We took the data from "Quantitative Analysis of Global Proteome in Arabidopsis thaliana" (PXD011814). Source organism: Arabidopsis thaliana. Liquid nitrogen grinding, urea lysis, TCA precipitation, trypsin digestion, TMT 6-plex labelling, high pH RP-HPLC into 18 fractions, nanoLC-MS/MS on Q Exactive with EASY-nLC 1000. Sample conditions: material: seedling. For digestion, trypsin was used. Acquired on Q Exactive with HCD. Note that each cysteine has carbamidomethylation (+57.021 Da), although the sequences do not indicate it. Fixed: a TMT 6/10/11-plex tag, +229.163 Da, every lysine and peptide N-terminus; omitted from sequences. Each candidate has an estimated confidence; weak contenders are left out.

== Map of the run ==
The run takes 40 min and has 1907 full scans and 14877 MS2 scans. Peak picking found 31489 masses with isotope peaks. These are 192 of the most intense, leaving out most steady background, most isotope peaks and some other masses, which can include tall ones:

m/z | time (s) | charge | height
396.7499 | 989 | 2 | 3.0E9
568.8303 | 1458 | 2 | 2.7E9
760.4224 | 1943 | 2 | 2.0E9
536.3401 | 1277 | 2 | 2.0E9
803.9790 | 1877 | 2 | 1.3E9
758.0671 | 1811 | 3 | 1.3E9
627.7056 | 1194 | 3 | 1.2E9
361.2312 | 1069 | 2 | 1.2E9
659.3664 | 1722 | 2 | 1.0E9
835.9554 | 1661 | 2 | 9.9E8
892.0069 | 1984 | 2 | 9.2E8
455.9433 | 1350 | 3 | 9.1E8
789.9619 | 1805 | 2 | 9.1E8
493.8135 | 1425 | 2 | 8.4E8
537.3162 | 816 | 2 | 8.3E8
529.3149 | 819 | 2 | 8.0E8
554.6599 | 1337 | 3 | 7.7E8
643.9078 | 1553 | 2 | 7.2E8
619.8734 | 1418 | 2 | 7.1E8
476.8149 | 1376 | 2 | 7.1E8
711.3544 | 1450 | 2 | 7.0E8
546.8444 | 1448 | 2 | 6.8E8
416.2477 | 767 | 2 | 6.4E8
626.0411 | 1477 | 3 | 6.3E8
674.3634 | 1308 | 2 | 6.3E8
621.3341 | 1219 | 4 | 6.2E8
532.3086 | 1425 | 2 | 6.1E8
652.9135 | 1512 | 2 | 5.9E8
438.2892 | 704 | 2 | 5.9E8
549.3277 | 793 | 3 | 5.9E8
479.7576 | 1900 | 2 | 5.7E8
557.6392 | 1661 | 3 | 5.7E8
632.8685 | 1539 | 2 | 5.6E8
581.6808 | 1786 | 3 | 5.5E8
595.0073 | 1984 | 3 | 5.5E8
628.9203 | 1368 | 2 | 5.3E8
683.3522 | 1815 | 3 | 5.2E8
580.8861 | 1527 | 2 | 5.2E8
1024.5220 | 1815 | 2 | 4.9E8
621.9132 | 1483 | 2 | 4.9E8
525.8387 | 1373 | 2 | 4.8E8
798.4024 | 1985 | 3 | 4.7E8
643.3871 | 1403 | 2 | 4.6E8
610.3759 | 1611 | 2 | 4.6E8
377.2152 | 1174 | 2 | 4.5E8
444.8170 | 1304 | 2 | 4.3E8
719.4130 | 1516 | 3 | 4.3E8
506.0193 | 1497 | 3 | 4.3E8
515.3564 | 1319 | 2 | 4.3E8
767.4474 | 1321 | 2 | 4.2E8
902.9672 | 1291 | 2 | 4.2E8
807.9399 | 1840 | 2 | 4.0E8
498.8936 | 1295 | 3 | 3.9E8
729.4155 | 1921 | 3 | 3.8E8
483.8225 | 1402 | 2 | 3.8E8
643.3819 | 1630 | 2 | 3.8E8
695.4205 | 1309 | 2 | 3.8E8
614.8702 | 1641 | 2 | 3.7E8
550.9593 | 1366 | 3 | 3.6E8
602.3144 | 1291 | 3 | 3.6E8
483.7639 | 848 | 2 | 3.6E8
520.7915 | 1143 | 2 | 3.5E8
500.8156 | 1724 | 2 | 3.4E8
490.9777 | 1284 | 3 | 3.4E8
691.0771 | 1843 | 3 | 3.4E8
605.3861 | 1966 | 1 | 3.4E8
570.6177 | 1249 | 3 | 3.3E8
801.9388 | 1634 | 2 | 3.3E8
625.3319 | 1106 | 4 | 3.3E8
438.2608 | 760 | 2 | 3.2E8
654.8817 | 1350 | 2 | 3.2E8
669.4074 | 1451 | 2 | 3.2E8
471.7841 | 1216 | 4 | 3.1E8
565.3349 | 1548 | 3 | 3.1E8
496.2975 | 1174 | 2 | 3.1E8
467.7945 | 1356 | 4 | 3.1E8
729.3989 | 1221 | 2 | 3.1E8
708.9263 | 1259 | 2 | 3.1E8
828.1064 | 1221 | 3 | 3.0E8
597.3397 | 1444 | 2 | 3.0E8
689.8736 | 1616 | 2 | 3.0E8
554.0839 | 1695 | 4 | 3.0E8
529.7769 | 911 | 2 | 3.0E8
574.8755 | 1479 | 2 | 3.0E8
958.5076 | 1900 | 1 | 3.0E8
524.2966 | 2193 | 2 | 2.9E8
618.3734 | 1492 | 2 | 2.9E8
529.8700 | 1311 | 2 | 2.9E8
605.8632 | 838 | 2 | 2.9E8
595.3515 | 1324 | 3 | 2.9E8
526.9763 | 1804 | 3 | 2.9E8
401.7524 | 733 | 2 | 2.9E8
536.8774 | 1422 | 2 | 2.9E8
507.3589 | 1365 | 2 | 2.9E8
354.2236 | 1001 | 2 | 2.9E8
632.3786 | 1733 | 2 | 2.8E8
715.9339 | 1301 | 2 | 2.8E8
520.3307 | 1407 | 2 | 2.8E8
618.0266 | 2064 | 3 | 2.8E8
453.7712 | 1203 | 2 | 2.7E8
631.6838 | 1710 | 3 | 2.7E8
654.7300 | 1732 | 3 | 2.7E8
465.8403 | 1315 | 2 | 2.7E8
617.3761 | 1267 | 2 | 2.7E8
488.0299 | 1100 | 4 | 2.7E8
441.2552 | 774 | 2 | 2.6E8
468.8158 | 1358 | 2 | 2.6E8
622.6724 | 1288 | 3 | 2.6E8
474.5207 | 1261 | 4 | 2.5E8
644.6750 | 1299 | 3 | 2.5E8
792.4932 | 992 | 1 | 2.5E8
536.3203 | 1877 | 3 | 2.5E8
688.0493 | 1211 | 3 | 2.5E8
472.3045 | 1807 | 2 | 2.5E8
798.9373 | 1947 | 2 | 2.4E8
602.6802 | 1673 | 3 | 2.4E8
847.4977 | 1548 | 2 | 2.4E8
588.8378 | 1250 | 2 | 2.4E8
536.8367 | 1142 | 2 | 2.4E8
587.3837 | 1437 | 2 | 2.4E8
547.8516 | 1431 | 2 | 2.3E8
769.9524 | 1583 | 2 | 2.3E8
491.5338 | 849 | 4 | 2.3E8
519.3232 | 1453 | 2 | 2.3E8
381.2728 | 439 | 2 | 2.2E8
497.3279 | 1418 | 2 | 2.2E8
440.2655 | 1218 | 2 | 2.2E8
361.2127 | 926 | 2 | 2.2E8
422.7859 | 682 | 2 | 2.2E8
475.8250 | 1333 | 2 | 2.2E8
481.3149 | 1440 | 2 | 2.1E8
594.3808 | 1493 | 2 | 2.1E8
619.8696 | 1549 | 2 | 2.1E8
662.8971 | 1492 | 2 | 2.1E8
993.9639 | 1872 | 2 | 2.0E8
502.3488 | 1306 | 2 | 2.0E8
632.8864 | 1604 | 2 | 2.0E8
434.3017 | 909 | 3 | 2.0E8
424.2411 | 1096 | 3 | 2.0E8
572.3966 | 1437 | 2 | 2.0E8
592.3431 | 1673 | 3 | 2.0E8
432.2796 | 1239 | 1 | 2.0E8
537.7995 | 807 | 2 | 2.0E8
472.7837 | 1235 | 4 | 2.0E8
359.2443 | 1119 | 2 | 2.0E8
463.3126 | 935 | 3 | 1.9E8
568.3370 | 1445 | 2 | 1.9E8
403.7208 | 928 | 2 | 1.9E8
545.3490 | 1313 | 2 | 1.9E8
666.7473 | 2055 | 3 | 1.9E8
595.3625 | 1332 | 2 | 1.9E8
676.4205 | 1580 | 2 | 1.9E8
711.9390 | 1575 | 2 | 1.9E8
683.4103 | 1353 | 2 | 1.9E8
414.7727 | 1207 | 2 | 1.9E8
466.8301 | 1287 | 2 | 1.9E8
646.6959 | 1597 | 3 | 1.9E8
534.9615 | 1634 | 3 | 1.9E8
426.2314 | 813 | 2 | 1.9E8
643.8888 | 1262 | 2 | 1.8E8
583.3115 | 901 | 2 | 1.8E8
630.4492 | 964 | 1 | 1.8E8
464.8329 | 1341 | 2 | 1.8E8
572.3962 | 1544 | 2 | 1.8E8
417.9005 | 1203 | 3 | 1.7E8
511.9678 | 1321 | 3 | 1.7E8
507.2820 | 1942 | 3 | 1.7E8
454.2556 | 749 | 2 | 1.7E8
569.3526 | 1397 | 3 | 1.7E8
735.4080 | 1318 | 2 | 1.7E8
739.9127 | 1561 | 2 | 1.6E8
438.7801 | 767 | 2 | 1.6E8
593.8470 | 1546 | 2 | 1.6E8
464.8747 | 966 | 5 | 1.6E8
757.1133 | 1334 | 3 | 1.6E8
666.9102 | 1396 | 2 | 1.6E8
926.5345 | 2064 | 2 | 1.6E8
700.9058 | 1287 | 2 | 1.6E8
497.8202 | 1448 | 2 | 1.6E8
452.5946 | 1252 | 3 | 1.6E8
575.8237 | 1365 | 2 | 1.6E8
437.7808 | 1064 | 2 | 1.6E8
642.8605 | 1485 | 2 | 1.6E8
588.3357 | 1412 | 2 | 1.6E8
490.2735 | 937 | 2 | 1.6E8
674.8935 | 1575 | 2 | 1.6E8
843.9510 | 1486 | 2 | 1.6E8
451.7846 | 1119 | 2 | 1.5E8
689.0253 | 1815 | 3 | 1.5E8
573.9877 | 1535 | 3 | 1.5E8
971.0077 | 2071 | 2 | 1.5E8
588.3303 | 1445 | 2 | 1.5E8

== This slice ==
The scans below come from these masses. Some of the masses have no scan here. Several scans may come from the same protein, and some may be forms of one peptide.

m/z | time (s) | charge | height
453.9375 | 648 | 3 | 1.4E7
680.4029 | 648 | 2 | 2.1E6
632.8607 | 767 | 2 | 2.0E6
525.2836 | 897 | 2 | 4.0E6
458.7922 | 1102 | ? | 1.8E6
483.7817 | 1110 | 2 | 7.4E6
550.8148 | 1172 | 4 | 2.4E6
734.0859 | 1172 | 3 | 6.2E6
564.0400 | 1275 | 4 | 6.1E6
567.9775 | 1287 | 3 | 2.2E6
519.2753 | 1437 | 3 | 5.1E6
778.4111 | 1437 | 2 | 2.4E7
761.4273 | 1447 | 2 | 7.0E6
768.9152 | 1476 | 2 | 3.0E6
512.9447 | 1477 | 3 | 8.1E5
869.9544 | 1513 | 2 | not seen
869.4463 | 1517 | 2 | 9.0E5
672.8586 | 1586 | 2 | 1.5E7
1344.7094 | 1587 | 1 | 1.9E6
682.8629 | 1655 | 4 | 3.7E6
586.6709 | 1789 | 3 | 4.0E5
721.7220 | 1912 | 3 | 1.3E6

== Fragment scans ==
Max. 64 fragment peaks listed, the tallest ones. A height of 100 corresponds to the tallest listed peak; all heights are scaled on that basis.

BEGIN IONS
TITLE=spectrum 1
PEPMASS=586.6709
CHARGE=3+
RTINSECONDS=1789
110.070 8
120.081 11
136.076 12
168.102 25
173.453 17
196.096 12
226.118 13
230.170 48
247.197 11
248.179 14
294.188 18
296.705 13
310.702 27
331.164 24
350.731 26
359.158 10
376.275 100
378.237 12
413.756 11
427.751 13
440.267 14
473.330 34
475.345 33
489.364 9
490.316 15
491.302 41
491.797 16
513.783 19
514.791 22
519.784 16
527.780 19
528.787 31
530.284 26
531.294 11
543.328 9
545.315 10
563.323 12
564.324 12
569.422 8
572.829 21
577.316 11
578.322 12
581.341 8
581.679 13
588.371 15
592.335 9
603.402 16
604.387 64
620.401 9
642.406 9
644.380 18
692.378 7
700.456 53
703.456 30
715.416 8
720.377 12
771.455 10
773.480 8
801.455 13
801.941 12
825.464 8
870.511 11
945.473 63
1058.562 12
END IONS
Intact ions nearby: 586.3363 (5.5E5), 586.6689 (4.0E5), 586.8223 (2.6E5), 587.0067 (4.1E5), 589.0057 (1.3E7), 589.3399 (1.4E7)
Potential peptides:
1) SDVLADDLLPNK [99%]
Marked peaks:
* 230.170 = intact tag
* 294.188 = y3²⁺
* 350.731 = y4²⁺
* 376.275 = y1
* 490.316 = y2
* 513.783 = y7-NH3²⁺
* 531.294 = b3
* 644.380 = b4
* 700.456 = y4
* 715.416 = b5
* 945.473 = b7
* 1058.562 = b8

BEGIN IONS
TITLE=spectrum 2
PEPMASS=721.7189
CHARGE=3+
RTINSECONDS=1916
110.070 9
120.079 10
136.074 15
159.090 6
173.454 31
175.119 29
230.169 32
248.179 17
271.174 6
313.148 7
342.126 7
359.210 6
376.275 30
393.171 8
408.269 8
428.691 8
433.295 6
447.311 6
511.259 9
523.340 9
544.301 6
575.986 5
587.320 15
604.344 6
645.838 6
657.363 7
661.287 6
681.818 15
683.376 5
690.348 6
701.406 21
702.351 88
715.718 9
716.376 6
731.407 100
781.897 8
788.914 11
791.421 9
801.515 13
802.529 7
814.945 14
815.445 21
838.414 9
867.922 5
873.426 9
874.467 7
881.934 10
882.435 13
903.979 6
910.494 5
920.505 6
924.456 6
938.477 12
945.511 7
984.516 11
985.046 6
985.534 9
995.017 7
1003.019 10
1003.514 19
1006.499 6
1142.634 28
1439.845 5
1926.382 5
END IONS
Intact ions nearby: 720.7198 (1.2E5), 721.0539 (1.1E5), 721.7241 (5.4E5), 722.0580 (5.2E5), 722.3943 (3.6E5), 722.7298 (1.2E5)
Potential peptides:
1) ELDDYRPEDISLSLLR [99%]
Marked peaks:
* 136.074 = immonium Y
* 175.119 = y1
* 230.169 = intact tag
* 271.174 = y2-NH3
* 342.126 = int. PED
* 359.210 = b1
* 511.259 = b6²⁺
* 587.320 = b3
* 681.818 = b9²⁺
* 702.351 = b4
* 715.718 = precursor-H2O³⁺
* 731.407 = y12²⁺
* 788.914 = y13²⁺
* 801.515 = y7
* 838.414 = b12²⁺
* 873.426 = b13-NH3²⁺
* 881.934 = b13²⁺
* 882.435 = b13²⁺+i
* 938.477 = b14²⁺
* 995.017 = b15²⁺
* 1142.634 = y10

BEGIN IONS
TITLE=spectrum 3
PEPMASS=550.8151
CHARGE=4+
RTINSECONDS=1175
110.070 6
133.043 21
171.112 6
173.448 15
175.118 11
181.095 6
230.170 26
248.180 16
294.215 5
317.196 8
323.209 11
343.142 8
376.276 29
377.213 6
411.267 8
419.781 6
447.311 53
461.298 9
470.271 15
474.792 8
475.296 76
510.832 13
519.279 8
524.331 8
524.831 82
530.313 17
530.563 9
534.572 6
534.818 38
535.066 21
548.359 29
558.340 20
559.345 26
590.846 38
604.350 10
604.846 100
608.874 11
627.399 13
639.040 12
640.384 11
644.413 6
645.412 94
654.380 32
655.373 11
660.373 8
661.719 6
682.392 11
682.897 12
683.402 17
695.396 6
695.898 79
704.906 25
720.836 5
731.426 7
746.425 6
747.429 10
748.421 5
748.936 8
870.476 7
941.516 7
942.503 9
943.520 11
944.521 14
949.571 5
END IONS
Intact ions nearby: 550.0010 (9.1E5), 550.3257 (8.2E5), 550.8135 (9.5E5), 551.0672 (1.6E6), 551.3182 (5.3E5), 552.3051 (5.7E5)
Potential peptides:
1) KYAQVCVTM(ox)PTAK [99%]
Marked peaks:
* 133.043 = immonium C(cam)
* 230.170 = intact tag
* 294.215 = b1²⁺
* 323.209 = y4²⁺
* 376.276 = y1
* 411.267 = b3²⁺
* 447.311 = y2
* 475.296 = b4²⁺
* 524.831 = b5²⁺
* 534.818 = precursor-CH4SO⁴⁺
* 535.066 = precursor-CH4SO⁴⁺+i
* 548.359 = y3
* 604.846 = b6²⁺
* 627.399 = y4-H2O
* 645.412 = y4
* 654.380 = b7²⁺
* 695.898 = b8-H2O²⁺
* 704.906 = b8²⁺

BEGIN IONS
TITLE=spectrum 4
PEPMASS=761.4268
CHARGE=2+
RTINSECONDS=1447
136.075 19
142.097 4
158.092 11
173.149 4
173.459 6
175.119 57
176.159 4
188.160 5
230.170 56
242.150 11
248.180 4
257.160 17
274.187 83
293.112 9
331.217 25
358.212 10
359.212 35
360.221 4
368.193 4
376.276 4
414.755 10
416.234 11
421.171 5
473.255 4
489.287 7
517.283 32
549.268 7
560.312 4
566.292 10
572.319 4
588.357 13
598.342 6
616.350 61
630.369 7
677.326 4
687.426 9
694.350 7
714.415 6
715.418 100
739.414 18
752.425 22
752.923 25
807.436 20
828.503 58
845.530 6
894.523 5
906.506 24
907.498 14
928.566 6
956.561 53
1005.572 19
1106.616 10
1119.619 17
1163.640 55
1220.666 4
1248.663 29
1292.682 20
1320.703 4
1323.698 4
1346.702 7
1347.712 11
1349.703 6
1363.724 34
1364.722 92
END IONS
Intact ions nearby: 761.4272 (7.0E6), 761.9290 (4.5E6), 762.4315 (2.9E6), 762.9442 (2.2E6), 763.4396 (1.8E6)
Potential peptides:
1) EGTVVLQYEVR [99%]
Marked peaks:
* 136.075 = immonium Y
* 158.092 = y1-NH3
* 175.119 = y1
* 230.170 = intact tag
* 242.150 = int. LQ
* 257.160 = y2-NH3
* 274.187 = y2
* 293.112 = int. YE
* 331.217 = a1
* 359.212 = b1
* 416.234 = b2
* 421.171 = int. QYE
* 489.287 = a3
* 517.283 = b3
* 549.268 = y4-NH3
* 566.292 = y4
* 588.357 = a4
* 598.342 = b4-H2O
* 616.350 = b4
* 677.326 = y5-NH3
* 687.426 = a5
* 694.350 = y5
* 715.418 = b5
* 752.425 = precursor-H2O²⁺
* 752.923 = precursor-H2O²⁺+i
* 807.436 = y6
* 828.503 = b6
* 906.506 = y7
* 928.566 = a7
* 956.561 = b7
* 1005.572 = y8
* 1106.616 = y9
* 1119.619 = b8
* 1163.640 = y10
* 1220.666 = a9
* 1248.663 = b9

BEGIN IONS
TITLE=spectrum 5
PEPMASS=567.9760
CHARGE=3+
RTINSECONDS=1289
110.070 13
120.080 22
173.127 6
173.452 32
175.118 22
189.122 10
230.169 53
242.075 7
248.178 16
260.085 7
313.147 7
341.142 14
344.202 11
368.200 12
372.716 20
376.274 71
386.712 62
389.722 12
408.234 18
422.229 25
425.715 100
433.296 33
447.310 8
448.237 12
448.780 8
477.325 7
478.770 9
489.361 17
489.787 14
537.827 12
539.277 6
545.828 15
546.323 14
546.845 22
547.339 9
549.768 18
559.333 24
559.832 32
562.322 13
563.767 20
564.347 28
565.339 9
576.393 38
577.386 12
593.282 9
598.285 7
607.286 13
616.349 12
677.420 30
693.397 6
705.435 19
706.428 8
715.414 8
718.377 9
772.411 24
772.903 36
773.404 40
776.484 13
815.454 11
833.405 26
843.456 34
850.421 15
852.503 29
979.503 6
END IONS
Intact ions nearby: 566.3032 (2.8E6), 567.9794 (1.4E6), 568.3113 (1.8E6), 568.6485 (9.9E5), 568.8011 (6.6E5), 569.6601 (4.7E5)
Potential peptides:
1) RYGEDFESIK [99%]
Marked peaks:
* 120.080 = immonium F
* 230.169 = intact tag
* 368.200 = b4²⁺
* 376.274 = y1
* 425.715 = b5²⁺
* 489.361 = y2
* 563.767 = b7²⁺
* 576.393 = y3
* 598.285 = b8-H2O²⁺
* 607.286 = b8²⁺
* 705.435 = y4
* 718.377 = b4-NH3
* 833.405 = b5-NH3
* 850.421 = b5
* 852.503 = y5

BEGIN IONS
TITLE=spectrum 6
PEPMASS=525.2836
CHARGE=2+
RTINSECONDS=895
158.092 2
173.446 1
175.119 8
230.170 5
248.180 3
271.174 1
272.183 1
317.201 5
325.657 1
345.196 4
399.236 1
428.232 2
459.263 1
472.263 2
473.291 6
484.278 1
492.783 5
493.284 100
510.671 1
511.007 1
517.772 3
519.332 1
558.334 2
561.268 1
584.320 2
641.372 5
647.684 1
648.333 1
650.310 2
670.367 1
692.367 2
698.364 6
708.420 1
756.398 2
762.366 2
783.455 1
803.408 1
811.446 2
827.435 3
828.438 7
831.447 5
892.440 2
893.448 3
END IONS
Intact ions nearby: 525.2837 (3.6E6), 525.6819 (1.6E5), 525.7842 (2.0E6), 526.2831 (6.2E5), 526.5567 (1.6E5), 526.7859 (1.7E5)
Potential peptides:
1) DM(ox)VGNLR [90%]
Marked peaks:
* 158.092 = y1-NH3
* 175.119 = y1
* 230.170 = intact tag
* 271.174 = y2-NH3
* 317.201 = a1
* 345.196 = b1
* 428.232 = b2-CH4SO
* 459.263 = y4
* 493.284 = precursor-CH4SO²⁺
* 558.334 = y5
* 584.320 = b4-CH4SO
* 641.372 = y6-CH4SO
* 698.364 = b5-CH4SO
* 762.366 = b5
* 811.446 = b6-CH4SO

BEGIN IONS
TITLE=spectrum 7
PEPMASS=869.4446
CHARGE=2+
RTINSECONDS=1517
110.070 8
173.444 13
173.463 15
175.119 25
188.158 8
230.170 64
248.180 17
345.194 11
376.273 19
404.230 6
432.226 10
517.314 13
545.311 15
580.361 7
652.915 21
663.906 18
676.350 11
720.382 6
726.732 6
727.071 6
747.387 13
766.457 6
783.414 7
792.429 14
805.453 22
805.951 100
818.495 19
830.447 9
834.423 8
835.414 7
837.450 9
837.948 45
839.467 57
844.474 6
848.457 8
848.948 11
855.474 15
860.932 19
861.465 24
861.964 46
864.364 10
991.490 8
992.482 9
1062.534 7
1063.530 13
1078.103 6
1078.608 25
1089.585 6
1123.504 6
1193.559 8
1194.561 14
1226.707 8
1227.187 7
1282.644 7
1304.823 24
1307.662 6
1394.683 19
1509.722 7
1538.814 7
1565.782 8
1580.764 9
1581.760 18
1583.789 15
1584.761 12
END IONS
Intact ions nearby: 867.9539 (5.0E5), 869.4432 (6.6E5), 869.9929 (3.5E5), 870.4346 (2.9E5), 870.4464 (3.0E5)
Potential peptides:
1) DSLMASCQASLIGR [99%]
Marked peaks:
* 175.119 = y1
* 230.170 = intact tag
* 345.194 = b1
* 404.230 = a2
* 432.226 = b2
* 517.314 = a3
* 545.311 = b3
* 676.350 = b4
* 747.387 = b5
* 834.423 = b6
* 860.932 = precursor-NH3²⁺
* 991.490 = y9
* 1062.534 = y10
* 1193.559 = b9

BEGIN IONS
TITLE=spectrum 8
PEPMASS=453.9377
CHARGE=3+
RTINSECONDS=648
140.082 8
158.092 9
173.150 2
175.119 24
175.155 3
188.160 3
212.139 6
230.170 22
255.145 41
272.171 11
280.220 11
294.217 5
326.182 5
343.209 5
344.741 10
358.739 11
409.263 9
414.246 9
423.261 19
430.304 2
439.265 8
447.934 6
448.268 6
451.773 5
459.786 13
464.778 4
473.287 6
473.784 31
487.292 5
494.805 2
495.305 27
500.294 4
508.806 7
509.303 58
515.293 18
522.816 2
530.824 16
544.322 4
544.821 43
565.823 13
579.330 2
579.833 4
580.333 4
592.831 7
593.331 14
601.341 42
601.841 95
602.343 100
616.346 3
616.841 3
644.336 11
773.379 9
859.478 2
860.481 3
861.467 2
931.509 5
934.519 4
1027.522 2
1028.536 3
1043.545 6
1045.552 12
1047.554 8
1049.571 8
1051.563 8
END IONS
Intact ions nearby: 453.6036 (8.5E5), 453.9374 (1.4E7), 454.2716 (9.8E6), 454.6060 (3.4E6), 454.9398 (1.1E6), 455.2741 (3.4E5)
Potential peptides:
1) KEETAAPR [99%]
Marked peaks:
* 158.092 = y1-NH3
* 175.119 = y1
* 230.170 = intact tag
* 255.145 = y2-NH3
* 272.171 = y2
* 294.217 = b1²⁺
* 326.182 = y3-NH3
* 343.209 = y3
* 358.739 = b2²⁺
* 414.246 = y4
* 423.261 = b3²⁺
* 447.934 = precursor-H2O³⁺
* 448.268 = precursor-H2O³⁺+i
* 464.778 = b4-H2O²⁺
* 473.784 = b4²⁺
* 500.294 = b5-H2O²⁺
* 509.303 = b5²⁺
* 515.293 = y5
* 544.821 = b6²⁺
* 644.336 = y6
* 773.379 = y7

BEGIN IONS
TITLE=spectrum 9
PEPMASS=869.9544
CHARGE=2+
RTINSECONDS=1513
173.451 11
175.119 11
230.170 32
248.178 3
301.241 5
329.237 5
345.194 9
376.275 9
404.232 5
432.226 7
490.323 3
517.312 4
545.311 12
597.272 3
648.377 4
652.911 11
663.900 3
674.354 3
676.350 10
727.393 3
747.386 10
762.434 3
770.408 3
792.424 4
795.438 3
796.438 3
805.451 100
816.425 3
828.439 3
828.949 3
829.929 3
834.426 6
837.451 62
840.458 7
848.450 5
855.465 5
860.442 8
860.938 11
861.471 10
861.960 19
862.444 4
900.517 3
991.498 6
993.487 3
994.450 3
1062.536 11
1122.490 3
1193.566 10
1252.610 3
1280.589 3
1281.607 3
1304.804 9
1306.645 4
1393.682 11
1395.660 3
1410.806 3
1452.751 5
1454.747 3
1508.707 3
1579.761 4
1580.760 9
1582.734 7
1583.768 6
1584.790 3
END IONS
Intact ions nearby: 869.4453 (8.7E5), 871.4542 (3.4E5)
Potential peptides:
1) DSLMASCQASLIGR as its M+1 isotope [90%]
Marked peaks:
* 175.119 = y1
* 230.170 = intact tag
* 345.194 = b1
* 404.232 = a2
* 432.226 = b2
* 517.312 = a3
* 545.311 = b3
* 676.350 = b4
* 747.386 = b5
* 816.425 = b6-H2O
* 834.426 = b6
* 860.442 = precursor-H2O²⁺
* 860.938 = precursor-NH3²⁺
* 991.498 = y9
* 994.450 = b7
* 1062.536 = y10
* 1122.490 = b8
* 1193.566 = b9
* 1280.589 = b10
* 1306.645 = y12
* 1393.682 = b11

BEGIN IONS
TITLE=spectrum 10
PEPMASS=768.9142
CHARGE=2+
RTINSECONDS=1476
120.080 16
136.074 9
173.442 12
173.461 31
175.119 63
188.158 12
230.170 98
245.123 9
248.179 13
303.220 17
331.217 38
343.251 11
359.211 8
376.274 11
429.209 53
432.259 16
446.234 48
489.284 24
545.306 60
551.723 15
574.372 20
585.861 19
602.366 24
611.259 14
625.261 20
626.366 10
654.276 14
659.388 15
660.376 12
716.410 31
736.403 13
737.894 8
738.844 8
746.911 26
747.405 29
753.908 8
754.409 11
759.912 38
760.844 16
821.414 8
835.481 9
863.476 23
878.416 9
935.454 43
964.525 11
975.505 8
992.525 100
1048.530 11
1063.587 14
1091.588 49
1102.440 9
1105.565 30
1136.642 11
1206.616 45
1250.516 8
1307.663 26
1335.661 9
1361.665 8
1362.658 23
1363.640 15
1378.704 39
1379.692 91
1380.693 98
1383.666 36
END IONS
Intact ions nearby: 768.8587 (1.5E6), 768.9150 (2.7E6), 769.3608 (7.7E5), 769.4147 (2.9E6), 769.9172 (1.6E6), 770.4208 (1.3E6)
Potential peptides:
1) TTGLGGFEVPSSR [99%]
Marked peaks:
* 120.080 = immonium F
* 175.119 = y1
* 230.170 = intact tag
* 245.123 = y2-NH3
* 303.220 = a1
* 331.217 = b1
* 429.209 = y4-NH3
* 432.259 = b2
* 446.234 = y4
* 489.284 = b3
* 545.306 = y5
* 574.372 = a4
* 602.366 = b4
* 659.388 = b5
* 716.410 = b6
* 759.912 = precursor-H2O²⁺
* 821.414 = y7
* 835.481 = a7
* 863.476 = b7
* 935.454 = y9
* 964.525 = a8
* 992.525 = b8
* 1048.530 = y10
* 1063.587 = a9
* 1091.588 = b9
* 1105.565 = y11
* 1206.616 = y12

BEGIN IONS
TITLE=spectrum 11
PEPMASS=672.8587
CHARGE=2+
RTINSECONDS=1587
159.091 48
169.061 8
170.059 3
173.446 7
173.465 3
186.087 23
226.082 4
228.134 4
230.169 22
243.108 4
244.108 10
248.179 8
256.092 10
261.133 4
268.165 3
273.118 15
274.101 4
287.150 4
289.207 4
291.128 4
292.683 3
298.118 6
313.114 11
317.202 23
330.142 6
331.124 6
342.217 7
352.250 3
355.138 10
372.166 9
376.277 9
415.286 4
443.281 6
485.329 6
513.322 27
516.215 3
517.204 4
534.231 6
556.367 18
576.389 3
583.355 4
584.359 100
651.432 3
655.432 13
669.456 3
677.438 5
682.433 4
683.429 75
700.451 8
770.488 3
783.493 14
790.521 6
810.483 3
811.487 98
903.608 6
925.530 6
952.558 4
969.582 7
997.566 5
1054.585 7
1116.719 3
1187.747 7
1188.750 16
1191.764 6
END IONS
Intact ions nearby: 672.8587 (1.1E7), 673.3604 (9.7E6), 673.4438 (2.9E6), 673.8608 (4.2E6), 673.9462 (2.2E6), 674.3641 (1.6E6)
Potential peptides:
1) SPVAVQWGQGS [99%]
Marked peaks:
* 159.091 = immonium W
* 186.087 = int. GQ
* 228.134 = int. VQ
* 230.169 = intact tag
* 243.108 = int. GQG
* 244.108 = int. WG
* 268.165 = int. PVA
* 273.118 = y3-H2O
* 274.101 = y3-NH3
* 289.207 = a1
* 291.128 = y3
* 317.202 = b1
* 330.142 = y4-H2O
* 331.124 = y4-NH3
* 372.166 = int. QWG
* 485.329 = a3
* 513.322 = b3
* 516.215 = y5-H2O
* 517.204 = y5-NH3
* 534.231 = y5
* 556.367 = a4
* 584.359 = b4
* 655.432 = a5
* 683.429 = b5
* 783.493 = a6
* 811.487 = b6
* 997.566 = b7
* 1054.585 = b8

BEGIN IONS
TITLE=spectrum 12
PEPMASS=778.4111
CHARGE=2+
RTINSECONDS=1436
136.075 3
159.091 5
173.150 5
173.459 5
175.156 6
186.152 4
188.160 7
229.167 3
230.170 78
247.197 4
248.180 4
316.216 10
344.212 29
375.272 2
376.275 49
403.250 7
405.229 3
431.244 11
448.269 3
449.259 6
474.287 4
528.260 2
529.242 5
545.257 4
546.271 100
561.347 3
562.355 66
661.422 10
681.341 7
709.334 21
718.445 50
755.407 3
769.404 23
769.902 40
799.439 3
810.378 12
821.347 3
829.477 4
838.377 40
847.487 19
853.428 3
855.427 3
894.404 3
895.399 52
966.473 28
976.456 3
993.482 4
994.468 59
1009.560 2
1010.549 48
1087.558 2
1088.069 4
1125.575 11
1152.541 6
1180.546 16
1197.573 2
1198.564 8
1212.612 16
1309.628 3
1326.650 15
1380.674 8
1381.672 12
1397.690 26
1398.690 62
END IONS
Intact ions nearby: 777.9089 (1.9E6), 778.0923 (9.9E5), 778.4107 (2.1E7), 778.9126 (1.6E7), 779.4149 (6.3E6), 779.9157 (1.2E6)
Potential peptides:
1) NSDYEGVWK [99%]
Marked peaks:
* 136.075 = immonium Y
* 159.091 = immonium W
* 230.170 = intact tag
* 316.216 = a1
* 344.212 = b1
* 376.275 = y1
* 403.250 = a2
* 431.244 = b2
* 528.260 = b3-H2O
* 529.242 = b3-NH3
* 546.271 = b3
* 562.355 = y2
* 661.422 = y3
* 681.341 = a4
* 709.334 = b4
* 718.445 = y4
* 769.404 = precursor-H2O²⁺
* 769.902 = precursor-NH3²⁺
* 810.378 = a5
* 821.347 = b5-NH3
* 829.477 = y5-H2O
* 838.377 = b5
* 847.487 = y5
* 895.399 = b6
* 966.473 = a7
* 976.456 = b7-H2O
* 994.468 = b7
* 1010.549 = y6
* 1125.575 = y7
* 1180.546 = b8
* 1212.612 = y8

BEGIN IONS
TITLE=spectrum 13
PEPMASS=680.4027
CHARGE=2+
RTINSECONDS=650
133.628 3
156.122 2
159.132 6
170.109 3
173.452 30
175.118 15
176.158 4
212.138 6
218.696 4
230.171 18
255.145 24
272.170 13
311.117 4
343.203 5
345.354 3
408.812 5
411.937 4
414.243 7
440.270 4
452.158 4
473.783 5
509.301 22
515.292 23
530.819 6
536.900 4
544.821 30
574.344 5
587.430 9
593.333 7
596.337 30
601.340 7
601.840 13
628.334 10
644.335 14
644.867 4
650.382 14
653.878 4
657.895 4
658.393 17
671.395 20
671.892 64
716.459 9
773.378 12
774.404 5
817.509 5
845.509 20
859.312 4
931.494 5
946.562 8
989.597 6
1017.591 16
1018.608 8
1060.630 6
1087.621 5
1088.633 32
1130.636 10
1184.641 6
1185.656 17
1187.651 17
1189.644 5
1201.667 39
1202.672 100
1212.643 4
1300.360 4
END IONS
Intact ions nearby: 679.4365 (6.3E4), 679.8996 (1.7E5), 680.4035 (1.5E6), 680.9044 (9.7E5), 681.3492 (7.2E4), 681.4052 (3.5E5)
Same neutral mass as scan 8, in a different charge state and at about the same time. Shared peaks include that scan's b6²⁺, y1, y2, y3, y4, y5, y6 and y7.
Potential peptides:
1) KEETAAPR [99%]
Marked peaks:
* 175.118 = y1
* 230.171 = intact tag
* 255.145 = y2-NH3
* 272.170 = y2
* 343.203 = y3
* 414.243 = y4
* 473.783 = b4²⁺
* 509.301 = b5²⁺
* 515.292 = y5
* 544.821 = b6²⁺
* 587.430 = b1
* 644.335 = y6
* 671.395 = precursor-H2O²⁺
* 671.892 = precursor-NH3²⁺
* 716.459 = b2
* 773.378 = y7
* 817.509 = a3
* 845.509 = b3
* 946.562 = b4
* 989.597 = a5
* 1017.591 = b5
* 1060.630 = a6
* 1088.633 = b6

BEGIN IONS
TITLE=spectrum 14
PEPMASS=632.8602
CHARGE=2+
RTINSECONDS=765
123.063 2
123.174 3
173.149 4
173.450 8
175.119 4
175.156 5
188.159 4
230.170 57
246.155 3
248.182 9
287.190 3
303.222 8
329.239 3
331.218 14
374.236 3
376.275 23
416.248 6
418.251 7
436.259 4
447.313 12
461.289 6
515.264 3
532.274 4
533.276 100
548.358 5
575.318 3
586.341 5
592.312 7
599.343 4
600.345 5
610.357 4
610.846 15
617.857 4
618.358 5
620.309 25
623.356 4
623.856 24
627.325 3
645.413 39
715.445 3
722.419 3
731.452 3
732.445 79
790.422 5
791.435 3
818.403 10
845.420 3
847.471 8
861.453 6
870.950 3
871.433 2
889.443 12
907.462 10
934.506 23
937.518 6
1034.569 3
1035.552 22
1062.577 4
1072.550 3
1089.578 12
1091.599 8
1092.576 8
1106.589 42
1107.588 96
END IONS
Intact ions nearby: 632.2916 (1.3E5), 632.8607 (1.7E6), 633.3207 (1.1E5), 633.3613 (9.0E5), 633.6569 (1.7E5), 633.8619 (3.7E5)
Potential peptides:
1) TSDSPTAK [99%]
Marked peaks:
* 230.170 = intact tag
* 303.222 = a1
* 331.218 = b1
* 376.275 = y1
* 418.251 = b2
* 447.313 = y2
* 515.264 = b3-H2O
* 533.276 = b3
* 548.358 = y3
* 592.312 = a4
* 620.309 = b4
* 623.856 = precursor-H2O²⁺
* 645.413 = y4
* 732.445 = y5
* 818.403 = b6
* 847.471 = y6
* 861.453 = a7
* 871.433 = b7-H2O
* 889.443 = b7
* 934.506 = y7

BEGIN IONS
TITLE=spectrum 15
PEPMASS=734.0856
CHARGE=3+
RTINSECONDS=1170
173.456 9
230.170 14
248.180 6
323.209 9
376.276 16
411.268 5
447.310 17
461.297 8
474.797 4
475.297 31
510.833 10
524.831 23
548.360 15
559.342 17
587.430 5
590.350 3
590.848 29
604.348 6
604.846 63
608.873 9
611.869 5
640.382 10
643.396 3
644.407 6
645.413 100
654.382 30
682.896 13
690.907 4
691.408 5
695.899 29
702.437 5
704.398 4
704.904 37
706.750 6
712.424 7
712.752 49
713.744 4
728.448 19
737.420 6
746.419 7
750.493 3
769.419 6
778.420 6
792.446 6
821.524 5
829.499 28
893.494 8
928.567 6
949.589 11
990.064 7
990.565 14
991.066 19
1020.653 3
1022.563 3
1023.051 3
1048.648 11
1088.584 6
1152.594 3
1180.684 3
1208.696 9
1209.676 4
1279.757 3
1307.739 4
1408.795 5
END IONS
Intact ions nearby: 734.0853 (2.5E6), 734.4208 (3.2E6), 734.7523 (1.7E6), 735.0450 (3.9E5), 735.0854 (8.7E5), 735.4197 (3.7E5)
The same neutral mass as scan 3, in a different charge state and at about the same time. Shared peaks include scan 3's b6²⁺, b7²⁺, b8²⁺, y1, y2, y3, y4 and y4²⁺.
Potential peptides:
1) KYAQVCVTM(ox)PTAK [99%]
Marked peaks:
* 230.170 = intact tag
* 323.209 = y4²⁺
* 376.276 = y1
* 411.268 = b3²⁺
* 447.310 = y2
* 475.297 = b4²⁺
* 524.831 = b5²⁺
* 548.360 = y3
* 587.430 = b1
* 604.846 = b6²⁺
* 645.413 = y4
* 654.382 = b7²⁺
* 695.899 = b8-H2O²⁺
* 704.904 = b8²⁺
* 712.752 = precursor-CH4SO³⁺
* 728.448 = y5-CH4SO
* 750.493 = b2
* 769.419 = b9-H2O²⁺
* 778.420 = b9²⁺
* 792.446 = y5
* 821.524 = b3
* 829.499 = y6-CH4SO
* 893.494 = y6
* 928.567 = y7-CH4SO
* 949.589 = b4
* 1020.653 = a5
* 1048.648 = b5
* 1152.594 = y8
* 1180.684 = a6
* 1208.696 = b6
* 1279.757 = a7
* 1307.739 = b7
* 1408.795 = b8

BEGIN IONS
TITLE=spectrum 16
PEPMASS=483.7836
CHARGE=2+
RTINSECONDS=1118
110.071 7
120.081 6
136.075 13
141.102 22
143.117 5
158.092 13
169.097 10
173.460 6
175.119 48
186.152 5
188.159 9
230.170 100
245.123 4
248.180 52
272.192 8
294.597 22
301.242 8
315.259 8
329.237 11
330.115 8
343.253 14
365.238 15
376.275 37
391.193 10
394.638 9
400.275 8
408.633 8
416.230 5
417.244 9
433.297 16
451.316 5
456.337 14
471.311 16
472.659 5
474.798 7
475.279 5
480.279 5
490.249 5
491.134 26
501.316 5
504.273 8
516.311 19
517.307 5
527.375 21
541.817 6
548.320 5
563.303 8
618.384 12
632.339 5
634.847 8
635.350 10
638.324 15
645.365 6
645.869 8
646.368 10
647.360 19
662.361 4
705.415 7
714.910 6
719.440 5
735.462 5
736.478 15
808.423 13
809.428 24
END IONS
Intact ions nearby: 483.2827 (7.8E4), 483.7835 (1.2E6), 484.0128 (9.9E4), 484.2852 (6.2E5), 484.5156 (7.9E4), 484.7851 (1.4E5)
Potential peptides:
1) VAAFSSR [98%]
Marked peaks:
* 120.081 = immonium F
* 158.092 = y1-NH3
* 175.119 = y1
* 230.170 = intact tag
* 245.123 = y2-NH3
* 301.242 = a1
* 329.237 = b1
* 400.275 = b2
* 471.311 = b3
* 618.384 = b4
* 638.324 = y6
* 705.415 = b5

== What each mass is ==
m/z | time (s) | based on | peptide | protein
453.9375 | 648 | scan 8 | KEETAAPR | CNX1
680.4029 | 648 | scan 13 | KEETAAPR | CNX1
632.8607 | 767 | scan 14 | TSDSPTAK | SBT1.4
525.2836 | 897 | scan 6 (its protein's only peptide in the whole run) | DM(ox)VGNLR | SYP51 (or a close relative) (rests on one peptide)
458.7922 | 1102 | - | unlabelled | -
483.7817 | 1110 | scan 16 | VAAFSSR | SBT1.4 (or a close relative)
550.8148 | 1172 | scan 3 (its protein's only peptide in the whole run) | KYAQVCVTM(ox)PTAK | PSBT (rests on one peptide)
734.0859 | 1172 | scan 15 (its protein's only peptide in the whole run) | KYAQVCVTM(ox)PTAK | PSBT (rests on one peptide)
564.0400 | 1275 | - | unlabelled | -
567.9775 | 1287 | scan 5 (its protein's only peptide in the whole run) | RYGEDFESIK | Z-ISO (rests on one peptide)
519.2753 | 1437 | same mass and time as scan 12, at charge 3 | NSDYEGVWK | CNX1
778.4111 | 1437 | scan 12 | NSDYEGVWK | CNX1
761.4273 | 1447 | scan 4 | EGTVVLQYEVR | CNX1
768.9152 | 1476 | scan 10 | TTGLGGFEVPSSR | PANK2
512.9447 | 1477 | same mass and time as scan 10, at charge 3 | TTGLGGFEVPSSR | PANK2
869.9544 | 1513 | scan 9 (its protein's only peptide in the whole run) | DSLMASCQASLIGR as its M+1 isotope | hypothetical protein (A0A178UR30) (rests on one peptide)
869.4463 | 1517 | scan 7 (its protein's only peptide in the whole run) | DSLMASCQASLIGR | hypothetical protein (A0A178UR30) (rests on one peptide)
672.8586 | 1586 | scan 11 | SPVAVQWGQGS | SBT1.4
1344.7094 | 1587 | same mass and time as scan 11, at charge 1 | SPVAVQWGQGS | SBT1.4
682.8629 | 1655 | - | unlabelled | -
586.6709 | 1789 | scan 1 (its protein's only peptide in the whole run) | SDVLADDLLPNK | At5g47430 (rests on one peptide)
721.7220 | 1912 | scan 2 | ELDDYRPEDISLSLLR | PANK2

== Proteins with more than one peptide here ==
- Scans 2 and 10: 2 peptides of Pantothenate kinase 2 (PANK2, Q8L5Y9). These scans cover residues 338-353 and 488-500 of its 901 residues.
- Scans 4, 8, 12 and 13: 3 peptides of Calnexin homolog 1 (CNX1, P29402). These scans cover residues 48-56, 91-101 and 515-522 of its 530 residues.
- Scans 11, 14 and 16: 3 peptides of Subtilisin-like protease SBT1.4 (SBT1.4, Q9LVJ1). These scans cover residues 466-473, 490-496 and 763-773 of its 777 residues. 1 of the peptides could also come from a close relative.